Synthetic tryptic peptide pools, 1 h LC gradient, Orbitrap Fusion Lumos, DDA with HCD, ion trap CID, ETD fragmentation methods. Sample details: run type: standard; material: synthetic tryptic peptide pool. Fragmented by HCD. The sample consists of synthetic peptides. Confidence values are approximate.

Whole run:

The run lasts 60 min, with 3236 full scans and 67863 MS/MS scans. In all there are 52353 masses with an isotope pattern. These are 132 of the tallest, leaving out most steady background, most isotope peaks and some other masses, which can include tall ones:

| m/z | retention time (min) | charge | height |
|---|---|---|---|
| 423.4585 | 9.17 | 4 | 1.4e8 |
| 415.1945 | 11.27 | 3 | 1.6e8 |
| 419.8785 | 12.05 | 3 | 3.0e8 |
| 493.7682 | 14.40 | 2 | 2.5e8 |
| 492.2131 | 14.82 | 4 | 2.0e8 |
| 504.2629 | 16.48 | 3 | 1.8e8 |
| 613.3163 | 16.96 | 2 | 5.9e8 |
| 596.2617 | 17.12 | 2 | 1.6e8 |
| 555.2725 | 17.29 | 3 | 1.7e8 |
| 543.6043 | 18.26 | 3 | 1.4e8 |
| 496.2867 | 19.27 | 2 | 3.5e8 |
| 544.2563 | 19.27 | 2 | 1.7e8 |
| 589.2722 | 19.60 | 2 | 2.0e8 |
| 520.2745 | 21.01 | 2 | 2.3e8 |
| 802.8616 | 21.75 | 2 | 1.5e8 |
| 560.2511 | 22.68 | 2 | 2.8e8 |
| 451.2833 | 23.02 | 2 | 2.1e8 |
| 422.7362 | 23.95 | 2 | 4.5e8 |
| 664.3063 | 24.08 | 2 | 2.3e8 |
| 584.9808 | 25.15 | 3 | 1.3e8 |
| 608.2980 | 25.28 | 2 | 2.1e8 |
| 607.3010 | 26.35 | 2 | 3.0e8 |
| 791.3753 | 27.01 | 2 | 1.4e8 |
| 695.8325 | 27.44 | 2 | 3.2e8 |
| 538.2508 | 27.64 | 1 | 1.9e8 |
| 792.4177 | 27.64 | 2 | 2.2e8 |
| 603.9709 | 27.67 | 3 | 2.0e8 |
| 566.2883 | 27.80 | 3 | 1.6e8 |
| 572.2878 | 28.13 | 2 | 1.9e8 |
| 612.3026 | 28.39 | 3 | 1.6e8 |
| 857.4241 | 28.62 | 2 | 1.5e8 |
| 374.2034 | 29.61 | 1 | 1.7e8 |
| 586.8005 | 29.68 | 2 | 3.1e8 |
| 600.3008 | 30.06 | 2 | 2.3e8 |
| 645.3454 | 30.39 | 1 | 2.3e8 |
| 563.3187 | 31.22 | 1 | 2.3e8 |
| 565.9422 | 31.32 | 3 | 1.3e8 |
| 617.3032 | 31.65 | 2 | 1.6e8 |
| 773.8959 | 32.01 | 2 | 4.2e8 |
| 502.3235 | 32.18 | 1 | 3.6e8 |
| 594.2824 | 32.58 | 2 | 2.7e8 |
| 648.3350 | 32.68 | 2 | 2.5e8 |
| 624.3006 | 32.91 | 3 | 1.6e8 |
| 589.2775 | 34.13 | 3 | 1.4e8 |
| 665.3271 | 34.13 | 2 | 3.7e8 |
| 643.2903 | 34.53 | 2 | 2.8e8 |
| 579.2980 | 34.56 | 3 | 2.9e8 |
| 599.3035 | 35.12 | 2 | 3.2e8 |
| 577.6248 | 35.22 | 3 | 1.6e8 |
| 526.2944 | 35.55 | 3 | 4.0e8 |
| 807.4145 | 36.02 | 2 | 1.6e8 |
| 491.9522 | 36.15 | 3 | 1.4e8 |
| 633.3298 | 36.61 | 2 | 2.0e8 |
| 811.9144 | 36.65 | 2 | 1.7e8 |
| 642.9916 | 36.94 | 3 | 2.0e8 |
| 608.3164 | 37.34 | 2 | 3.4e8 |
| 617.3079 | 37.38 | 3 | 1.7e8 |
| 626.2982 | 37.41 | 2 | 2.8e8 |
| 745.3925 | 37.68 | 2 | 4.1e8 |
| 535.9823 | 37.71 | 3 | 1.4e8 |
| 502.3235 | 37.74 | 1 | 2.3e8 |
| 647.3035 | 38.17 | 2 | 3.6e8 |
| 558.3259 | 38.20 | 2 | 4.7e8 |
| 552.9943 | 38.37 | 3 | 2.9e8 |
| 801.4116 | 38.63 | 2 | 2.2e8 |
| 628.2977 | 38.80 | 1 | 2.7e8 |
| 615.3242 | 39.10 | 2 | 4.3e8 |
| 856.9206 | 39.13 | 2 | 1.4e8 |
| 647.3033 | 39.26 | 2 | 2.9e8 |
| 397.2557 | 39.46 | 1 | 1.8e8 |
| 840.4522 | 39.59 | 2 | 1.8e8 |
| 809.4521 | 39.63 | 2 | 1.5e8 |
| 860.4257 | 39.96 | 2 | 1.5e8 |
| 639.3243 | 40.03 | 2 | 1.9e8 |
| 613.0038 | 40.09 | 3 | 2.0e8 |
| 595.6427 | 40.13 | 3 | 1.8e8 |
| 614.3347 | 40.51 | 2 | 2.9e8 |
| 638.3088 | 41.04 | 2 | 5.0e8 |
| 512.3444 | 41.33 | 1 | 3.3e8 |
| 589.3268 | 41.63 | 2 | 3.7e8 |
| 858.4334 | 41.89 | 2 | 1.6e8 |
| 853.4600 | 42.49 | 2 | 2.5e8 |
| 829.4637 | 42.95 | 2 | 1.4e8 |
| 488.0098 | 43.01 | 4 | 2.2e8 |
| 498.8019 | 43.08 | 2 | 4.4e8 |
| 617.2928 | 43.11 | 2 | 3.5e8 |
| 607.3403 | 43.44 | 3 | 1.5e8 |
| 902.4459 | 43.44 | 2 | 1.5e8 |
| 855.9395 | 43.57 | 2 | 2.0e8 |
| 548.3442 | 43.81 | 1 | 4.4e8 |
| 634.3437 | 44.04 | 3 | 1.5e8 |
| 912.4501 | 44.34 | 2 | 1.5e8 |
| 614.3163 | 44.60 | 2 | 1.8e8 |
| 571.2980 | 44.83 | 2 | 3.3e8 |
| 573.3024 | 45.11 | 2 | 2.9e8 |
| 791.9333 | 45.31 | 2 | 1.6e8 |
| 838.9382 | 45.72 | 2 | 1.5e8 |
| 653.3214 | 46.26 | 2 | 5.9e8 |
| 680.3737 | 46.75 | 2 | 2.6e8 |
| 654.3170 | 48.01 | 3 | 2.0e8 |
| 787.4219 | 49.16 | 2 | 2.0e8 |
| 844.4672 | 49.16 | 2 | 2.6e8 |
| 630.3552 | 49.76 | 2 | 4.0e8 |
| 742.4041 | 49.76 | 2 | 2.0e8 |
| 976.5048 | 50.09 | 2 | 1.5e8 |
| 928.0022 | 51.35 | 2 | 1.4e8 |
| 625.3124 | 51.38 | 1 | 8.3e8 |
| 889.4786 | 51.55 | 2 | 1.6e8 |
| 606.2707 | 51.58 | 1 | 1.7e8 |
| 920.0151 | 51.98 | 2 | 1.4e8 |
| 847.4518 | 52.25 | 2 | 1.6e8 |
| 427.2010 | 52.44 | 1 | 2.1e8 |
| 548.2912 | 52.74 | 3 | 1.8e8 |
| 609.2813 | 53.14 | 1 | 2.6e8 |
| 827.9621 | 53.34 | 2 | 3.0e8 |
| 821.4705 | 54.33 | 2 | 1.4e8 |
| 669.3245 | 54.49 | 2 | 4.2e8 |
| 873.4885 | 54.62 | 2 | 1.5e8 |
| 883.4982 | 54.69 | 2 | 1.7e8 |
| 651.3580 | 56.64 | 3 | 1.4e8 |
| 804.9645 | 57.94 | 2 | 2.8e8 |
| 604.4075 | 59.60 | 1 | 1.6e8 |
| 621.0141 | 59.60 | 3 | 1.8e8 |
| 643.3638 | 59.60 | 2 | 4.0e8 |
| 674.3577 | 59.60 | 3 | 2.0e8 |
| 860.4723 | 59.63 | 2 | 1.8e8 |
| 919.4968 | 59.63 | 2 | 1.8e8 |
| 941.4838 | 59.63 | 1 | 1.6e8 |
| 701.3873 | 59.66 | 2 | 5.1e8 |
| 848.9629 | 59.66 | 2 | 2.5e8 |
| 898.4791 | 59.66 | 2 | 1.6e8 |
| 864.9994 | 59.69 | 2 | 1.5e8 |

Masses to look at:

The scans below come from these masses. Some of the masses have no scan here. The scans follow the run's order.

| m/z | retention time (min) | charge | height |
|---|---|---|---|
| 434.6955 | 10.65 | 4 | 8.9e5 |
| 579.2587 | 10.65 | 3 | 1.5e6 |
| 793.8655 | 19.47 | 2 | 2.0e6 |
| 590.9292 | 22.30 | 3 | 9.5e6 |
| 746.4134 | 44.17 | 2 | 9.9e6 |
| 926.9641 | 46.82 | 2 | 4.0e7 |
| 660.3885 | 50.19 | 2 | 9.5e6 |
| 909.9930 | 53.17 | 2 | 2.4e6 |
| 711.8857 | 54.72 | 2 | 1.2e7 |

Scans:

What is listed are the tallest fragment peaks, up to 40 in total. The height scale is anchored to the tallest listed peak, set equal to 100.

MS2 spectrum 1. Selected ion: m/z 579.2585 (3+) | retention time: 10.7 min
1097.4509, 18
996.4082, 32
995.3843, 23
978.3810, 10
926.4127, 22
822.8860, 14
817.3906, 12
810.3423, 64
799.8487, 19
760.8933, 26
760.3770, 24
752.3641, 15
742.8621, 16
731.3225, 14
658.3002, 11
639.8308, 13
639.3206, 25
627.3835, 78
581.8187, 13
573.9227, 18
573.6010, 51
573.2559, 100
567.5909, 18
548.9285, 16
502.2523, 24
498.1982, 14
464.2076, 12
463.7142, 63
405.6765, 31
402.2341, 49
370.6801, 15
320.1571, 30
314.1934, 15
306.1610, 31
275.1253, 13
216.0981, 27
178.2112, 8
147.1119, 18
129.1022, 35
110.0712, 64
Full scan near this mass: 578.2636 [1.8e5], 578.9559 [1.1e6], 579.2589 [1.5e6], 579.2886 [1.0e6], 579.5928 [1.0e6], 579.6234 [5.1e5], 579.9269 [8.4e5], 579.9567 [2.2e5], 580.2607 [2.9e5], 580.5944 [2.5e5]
Explained peaks: {"H immonium": 110.0712, "b2": 275.1253, "b5²⁺": 320.1571, "b6²⁺": 370.6801, "y6²⁺": 405.6765, "b8²⁺": 463.7142, "b8²⁺ isotope": 464.2076, "b4": 502.2523, "precursor-H2O³⁺": 573.2559, "b5": 639.3206, "y12²⁺": 731.3225, "y13²⁺": 799.8487, "y6": 810.3423, "b8": 926.4127, "y8-H2O": 978.3810, "y8": 996.4082, "y9": 1097.4509}
Possible peptides:
1. HHNIHTGEKPYEC(cam)N: 85%
2. something unlisted: 15%

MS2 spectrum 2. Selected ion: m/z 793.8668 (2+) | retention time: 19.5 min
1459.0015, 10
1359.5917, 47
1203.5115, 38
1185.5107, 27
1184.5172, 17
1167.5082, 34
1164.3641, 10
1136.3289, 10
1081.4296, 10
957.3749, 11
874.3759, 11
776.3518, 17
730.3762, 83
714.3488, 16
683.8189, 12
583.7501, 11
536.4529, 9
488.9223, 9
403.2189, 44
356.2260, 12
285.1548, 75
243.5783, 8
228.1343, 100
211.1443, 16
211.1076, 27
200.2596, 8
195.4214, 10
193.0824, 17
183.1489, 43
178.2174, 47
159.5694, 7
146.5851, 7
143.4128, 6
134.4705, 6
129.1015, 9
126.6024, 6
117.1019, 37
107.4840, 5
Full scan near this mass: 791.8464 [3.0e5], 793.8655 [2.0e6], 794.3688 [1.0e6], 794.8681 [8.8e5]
Explained peaks: {"int. PI-CO": 183.1489, "y2": 193.0824, "b2-NH3": 211.1076, "int. PI": 211.1443, "b2": 228.1343, "b3": 285.1548, "y4": 403.2189, "b11-H2O²⁺": 583.7501, "y7": 714.3488, "y8": 874.3759, "b11": 1184.5172, "y11-H2O": 1185.5107, "y11": 1203.5115, "y13": 1359.5917}
Possible peptides:
1. VQGVNSQC(cam)HSSPISS: 99%

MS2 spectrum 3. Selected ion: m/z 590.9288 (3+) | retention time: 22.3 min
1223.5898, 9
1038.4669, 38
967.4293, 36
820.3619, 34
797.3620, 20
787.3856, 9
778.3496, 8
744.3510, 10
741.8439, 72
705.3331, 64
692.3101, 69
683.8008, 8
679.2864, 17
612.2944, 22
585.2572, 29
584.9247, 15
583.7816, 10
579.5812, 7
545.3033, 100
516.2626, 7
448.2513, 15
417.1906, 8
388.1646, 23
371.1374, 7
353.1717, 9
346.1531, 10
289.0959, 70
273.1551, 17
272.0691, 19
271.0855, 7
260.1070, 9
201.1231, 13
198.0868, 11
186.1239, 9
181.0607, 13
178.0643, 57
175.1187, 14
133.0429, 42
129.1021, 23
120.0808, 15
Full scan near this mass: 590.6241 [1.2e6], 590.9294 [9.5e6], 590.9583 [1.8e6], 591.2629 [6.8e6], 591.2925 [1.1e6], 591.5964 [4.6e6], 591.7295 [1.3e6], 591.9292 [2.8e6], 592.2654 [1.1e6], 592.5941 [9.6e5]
Explained peaks: {"F immonium": 120.0808, "a1": 133.0429, "y1": 175.1187, "int. GK": 186.1239, "int. VC(cam)": 260.1070, "b2-H2O": 271.0855, "b2-NH3": 272.0691, "y5²⁺": 273.1551, "b2": 289.0959, "int. C(cam)GK": 346.1531, "y6²⁺": 353.1717, "b3-NH3": 371.1374, "b3": 388.1646, "int. C(cam)GKA": 417.1906, "y4": 448.2513, "y5": 545.3033, "y10²⁺": 583.7816, "precursor-H2O³⁺": 584.9247, "precursor-NH3³⁺": 585.2572, "y11²⁺": 612.2944, "y12-NH3²⁺": 683.8008, "y12²⁺": 692.3101, "y6": 705.3331, "y13²⁺": 741.8439, "y14-NH3²⁺": 797.3620, "y7": 820.3619, "y8": 967.4293, "y9": 1038.4669, "y11": 1223.5898}
Possible peptides:
1. C(cam)QVC(cam)GKAFDC(cam)PSSVR: 99%

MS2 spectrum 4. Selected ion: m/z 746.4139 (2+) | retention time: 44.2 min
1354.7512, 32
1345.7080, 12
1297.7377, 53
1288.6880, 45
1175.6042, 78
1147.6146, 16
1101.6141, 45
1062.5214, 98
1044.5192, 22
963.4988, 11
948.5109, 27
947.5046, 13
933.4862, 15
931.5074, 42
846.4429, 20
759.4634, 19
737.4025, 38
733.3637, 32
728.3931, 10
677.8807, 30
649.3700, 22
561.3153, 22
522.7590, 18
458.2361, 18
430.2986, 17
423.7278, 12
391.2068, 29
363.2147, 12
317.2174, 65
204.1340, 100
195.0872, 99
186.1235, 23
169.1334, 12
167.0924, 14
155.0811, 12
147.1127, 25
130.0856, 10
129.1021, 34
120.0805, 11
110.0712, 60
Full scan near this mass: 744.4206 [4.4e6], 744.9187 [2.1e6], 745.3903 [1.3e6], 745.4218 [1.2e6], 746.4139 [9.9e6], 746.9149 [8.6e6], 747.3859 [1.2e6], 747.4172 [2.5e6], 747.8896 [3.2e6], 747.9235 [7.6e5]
Explained peaks: {"H immonium": 110.0712, "y1-H2O": 129.1021, "y1-NH3": 130.0856, "y1": 147.1127, "int. GH-CO": 167.0924, "y2-H2O": 186.1235, "int. GH": 195.0872, "y2": 204.1340, "y3": 317.2174, "y4": 430.2986, "b10-H2O²⁺": 522.7590, "precursor-H2O²⁺": 737.4025, "b10-H2O": 1044.5192, "b10": 1062.5214, "a11": 1147.6146, "b11": 1175.6042, "b12": 1288.6880, "b13": 1345.7080}
Possible peptides:
1. TIPENAEGHIILGK: 80%
2. something unlisted: 20%

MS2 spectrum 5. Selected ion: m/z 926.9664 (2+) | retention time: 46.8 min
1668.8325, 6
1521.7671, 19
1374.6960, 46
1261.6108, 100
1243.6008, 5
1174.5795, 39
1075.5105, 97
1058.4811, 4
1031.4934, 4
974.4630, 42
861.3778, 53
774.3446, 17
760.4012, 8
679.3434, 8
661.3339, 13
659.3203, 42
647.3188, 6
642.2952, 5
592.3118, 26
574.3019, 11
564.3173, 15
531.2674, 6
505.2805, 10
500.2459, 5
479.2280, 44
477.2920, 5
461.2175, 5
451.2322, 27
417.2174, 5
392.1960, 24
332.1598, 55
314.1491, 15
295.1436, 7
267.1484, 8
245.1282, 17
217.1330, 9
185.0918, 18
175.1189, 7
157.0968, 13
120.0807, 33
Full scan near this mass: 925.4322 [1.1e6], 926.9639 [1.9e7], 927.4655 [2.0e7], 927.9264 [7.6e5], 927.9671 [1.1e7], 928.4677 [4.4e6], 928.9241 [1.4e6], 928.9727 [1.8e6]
Explained peaks: {"F immonium": 120.0807, "a2": 157.0968, "y1": 175.1189, "b2": 185.0918, "int. PF-CO": 217.1330, "int. PF": 245.1282, "int. FF-CO": 267.1484, "int. FF": 295.1436, "b3-H2O": 314.1491, "b3": 332.1598, "int. PFF": 392.1960, "y3": 417.2174, "a4": 451.2322, "b4-H2O": 461.2175, "b4": 479.2280, "int. PFFL": 505.2805, "y4": 531.2674, "a5": 564.3173, "b5-H2O": 574.3019, "b5": 592.3118, "y5-NH3": 642.2952, "y5": 659.3203, "b6-H2O": 661.3339, "b6": 679.3434, "b7-H2O": 760.4012, "y6": 774.3446, "y7": 861.3778, "y8": 974.4630, "y9-NH3": 1058.4811, "y9": 1075.5105, "y10": 1174.5795, "y11-H2O": 1243.6008, "y11": 1261.6108, "y12": 1374.6960, "y13": 1521.7671, "y14": 1668.8325}
Possible peptides:
1. SPFFLSVTLSDQNNQR: 99%

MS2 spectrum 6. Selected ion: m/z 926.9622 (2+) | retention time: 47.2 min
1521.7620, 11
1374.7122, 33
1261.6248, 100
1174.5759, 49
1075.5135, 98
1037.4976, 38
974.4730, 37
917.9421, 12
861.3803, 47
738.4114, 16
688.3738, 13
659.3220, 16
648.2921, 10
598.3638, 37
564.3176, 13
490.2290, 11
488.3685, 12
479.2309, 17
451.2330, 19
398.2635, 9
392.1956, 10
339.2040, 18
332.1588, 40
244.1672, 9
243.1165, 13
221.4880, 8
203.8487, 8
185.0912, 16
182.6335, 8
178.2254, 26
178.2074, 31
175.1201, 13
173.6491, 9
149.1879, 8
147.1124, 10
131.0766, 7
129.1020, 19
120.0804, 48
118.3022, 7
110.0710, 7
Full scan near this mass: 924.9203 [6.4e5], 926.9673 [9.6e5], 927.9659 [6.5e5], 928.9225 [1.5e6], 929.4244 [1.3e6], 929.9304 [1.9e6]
The same precursor as scan 5 and at about the same time. The peaks in common include that scan's y5, y7, y8, y9, y10, y11, y12 and y13.
Explained peaks: {"F immonium": 120.0804, "y1": 175.1201, "b2": 185.0912, "b3": 332.1588, "int. PFF": 392.1956, "a4": 451.2330, "b4": 479.2309, "y5": 659.3220, "y7": 861.3803, "precursor-H2O²⁺": 917.9421, "y8": 974.4730, "y9": 1075.5135, "y10": 1174.5759, "y11": 1261.6248, "y12": 1374.7122, "y13": 1521.7620}
Possible peptides:
1. SPFFLSVTLSDQNNQR: 99%

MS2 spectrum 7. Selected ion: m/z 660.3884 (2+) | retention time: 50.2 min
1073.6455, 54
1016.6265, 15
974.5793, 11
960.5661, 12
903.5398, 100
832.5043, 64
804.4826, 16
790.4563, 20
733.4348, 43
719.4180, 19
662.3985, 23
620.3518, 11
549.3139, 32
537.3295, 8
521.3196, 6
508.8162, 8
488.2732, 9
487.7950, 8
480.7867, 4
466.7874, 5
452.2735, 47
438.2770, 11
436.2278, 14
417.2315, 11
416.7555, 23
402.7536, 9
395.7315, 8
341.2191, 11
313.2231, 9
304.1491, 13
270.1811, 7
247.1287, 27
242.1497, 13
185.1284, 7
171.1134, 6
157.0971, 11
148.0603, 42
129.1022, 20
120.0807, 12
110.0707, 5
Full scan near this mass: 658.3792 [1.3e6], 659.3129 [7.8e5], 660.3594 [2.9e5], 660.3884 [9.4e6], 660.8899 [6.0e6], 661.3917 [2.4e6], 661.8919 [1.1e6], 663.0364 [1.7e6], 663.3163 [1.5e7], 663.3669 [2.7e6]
Explained peaks: {"H immonium": 110.0707, "int. GV-CO": 129.1022, "y1": 148.0603, "int. GV": 157.0971, "int. AV": 171.1134, "b2": 185.1284, "int. AVA": 242.1497, "y2": 247.1287, "int. LGV": 270.1811, "y3": 304.1491, "int. NII": 341.2191, "b8²⁺": 416.7555, "y4": 417.2315, "b4": 436.2278, "b9²⁺": 452.2735, "y5": 488.2732, "b10²⁺": 508.8162, "a5": 521.3196, "b11²⁺": 537.3295, "b5": 549.3139, "b6": 662.3985, "b7": 733.4348, "b8": 832.5043, "b9": 903.5398, "b10": 1016.6265, "b11": 1073.6455}
Possible peptides:
1. IAHNIIAVALGVE: 99%

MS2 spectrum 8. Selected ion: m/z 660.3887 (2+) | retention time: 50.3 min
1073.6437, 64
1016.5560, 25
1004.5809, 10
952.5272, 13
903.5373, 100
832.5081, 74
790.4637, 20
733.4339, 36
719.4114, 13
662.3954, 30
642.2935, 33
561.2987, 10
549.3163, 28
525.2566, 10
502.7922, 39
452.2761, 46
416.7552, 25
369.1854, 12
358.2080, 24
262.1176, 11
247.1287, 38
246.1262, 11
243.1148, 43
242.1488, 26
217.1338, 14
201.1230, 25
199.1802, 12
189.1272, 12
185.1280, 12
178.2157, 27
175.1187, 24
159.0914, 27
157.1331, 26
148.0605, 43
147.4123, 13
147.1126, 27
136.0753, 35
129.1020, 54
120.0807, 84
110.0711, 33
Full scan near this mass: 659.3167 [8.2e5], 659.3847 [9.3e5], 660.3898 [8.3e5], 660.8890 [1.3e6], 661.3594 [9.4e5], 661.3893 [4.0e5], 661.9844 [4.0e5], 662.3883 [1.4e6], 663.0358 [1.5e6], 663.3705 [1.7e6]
The same precursor as scan 7 and at about the same time. Recurring here: scan 7's b7, b8, b8²⁺, b9, b9²⁺, b11, y1 and y2.
Explained peaks: {"H immonium": 110.0711, "y1": 148.0605, "a2": 157.1331, "b2": 185.1280, "int. AVA": 242.1488, "y2": 247.1287, "b8²⁺": 416.7552, "b9²⁺": 452.2761, "b5": 549.3163, "b6": 662.3954, "b7": 733.4339, "b8": 832.5081, "b9": 903.5373, "b11": 1073.6437}
Possible peptides:
1. IAHNIIAVALGVE: 99%

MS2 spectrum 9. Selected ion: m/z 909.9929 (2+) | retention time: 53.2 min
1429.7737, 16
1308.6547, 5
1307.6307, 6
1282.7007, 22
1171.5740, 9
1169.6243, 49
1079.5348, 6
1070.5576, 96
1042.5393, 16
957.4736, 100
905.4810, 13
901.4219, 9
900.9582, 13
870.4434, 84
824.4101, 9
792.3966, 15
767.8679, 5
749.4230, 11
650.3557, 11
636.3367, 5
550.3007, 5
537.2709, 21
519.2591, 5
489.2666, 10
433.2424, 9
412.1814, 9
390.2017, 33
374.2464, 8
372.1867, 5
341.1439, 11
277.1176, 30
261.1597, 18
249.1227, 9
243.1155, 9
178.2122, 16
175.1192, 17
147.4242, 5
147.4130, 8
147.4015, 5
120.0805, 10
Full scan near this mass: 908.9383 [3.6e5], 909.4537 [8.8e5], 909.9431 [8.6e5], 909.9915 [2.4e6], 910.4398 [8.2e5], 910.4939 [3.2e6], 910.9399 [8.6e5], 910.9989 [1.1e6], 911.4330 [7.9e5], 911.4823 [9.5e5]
Explained peaks: {"F immonium": 120.0805, "y1": 175.1192, "a2": 249.1227, "int. FI": 261.1597, "b2": 277.1176, "b3-H2O": 372.1867, "int. IFL": 374.2464, "b3": 390.2017, "b4-H2O": 519.2591, "b4": 537.2709, "b5": 650.3557, "b6": 749.4230, "y7": 870.4434, "y8": 957.4736, "y9": 1070.5576, "y10": 1169.6243, "y11": 1282.7007, "y12": 1429.7737}
Possible peptides:
1. EFIFLVLSPNQEVQR: 99%

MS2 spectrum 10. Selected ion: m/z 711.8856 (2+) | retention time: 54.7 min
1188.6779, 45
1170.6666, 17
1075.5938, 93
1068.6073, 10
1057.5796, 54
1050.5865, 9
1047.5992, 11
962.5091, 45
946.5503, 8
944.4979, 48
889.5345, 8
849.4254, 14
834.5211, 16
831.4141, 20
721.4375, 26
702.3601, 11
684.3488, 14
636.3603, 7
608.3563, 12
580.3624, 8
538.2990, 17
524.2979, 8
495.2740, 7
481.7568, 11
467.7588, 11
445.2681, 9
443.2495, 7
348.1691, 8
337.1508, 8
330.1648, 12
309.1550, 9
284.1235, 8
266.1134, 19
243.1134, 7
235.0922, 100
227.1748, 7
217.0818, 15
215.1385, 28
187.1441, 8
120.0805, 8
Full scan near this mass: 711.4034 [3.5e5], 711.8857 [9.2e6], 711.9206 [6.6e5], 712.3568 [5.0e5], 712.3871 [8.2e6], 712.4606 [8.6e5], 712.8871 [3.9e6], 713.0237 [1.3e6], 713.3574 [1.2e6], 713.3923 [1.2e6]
Explained peaks: {"F immonium": 120.0805, "int. LT-CO": 187.1441, "int. LT": 215.1385, "y2-H2O": 217.0818, "int. LL": 227.1748, "y2": 235.0922, "b3-H2O": 266.1134, "b3": 284.1235, "y3-H2O": 330.1648, "b4-H2O": 337.1508, "y4-H2O": 443.2495, "b9²⁺": 481.7568, "int. PLHF": 495.2740, "b10²⁺": 538.2990, "int. PLHFL": 608.3563, "b12-H2O²⁺": 636.3603, "b7-H2O": 684.3488, "b7": 702.3601, "int. PLHFLL": 721.4375, "b8-H2O": 831.4141, "b8": 849.4254, "b9-H2O": 944.4979, "b9": 962.5091, "a10": 1047.5992, "b10-H2O": 1057.5796, "y9": 1068.6073, "b10": 1075.5938, "b11-H2O": 1170.6666, "b11": 1188.6779}
Possible peptides:
1. EGPAPLHFLLLTD: 99%

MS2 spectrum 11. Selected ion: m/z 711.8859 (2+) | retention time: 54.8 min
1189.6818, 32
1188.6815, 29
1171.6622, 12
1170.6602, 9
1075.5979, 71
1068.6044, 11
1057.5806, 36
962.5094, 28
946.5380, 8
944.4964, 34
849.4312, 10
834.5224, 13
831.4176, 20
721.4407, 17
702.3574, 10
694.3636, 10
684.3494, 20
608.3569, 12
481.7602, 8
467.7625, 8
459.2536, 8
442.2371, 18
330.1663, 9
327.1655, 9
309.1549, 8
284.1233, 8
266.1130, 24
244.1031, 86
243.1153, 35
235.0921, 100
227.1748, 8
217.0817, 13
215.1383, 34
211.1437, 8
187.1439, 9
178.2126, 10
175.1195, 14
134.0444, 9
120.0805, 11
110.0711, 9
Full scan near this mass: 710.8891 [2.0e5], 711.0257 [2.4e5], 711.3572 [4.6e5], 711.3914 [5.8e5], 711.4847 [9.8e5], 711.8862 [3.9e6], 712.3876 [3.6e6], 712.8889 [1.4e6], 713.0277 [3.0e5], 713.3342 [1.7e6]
The same precursor as scan 10 and at about the same time. Shared peaks include scan 10's b7, b8, b9, b9²⁺, b10, b11, y2 and y9.
Explained peaks: {"H immonium": 110.0711, "F immonium": 120.0805, "y1": 134.0444, "int. LT-CO": 187.1439, "int. PL": 211.1437, "int. LT": 215.1383, "y2-H2O": 217.0817, "int. LL": 227.1748, "y2": 235.0921, "b3-H2O": 266.1130, "b3": 284.1233, "y3-H2O": 330.1663, "b9²⁺": 481.7602, "int. PLHFL": 608.3569, "b7-H2O": 684.3494, "b7": 702.3574, "int. PLHFLL": 721.4407, "b8-H2O": 831.4176, "b8": 849.4312, "b9-H2O": 944.4964, "b9": 962.5094, "b10-H2O": 1057.5806, "y9": 1068.6044, "b10": 1075.5979, "b11-H2O": 1170.6602, "b11-H2O isotope": 1171.6622, "b11": 1188.6815, "b11 isotope": 1189.6818}
Possible peptides:
1. EGPAPLHFLLLTD: 99%

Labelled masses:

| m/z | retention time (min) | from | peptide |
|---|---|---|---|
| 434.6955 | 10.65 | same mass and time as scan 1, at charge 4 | HHNIHTGEKPYEC(cam)N |
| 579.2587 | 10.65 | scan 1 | HHNIHTGEKPYEC(cam)N |
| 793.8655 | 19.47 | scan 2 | VQGVNSQC(cam)HSSPISS |
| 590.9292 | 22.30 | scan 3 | C(cam)QVC(cam)GKAFDC(cam)PSSVR |
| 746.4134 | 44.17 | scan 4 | TIPENAEGHIILGK (uncertain) |
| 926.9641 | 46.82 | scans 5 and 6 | SPFFLSVTLSDQNNQR |
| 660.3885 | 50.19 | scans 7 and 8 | IAHNIIAVALGVE |
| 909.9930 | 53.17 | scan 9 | EFIFLVLSPNQEVQR |
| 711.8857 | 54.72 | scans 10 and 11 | EGPAPLHFLLLTD |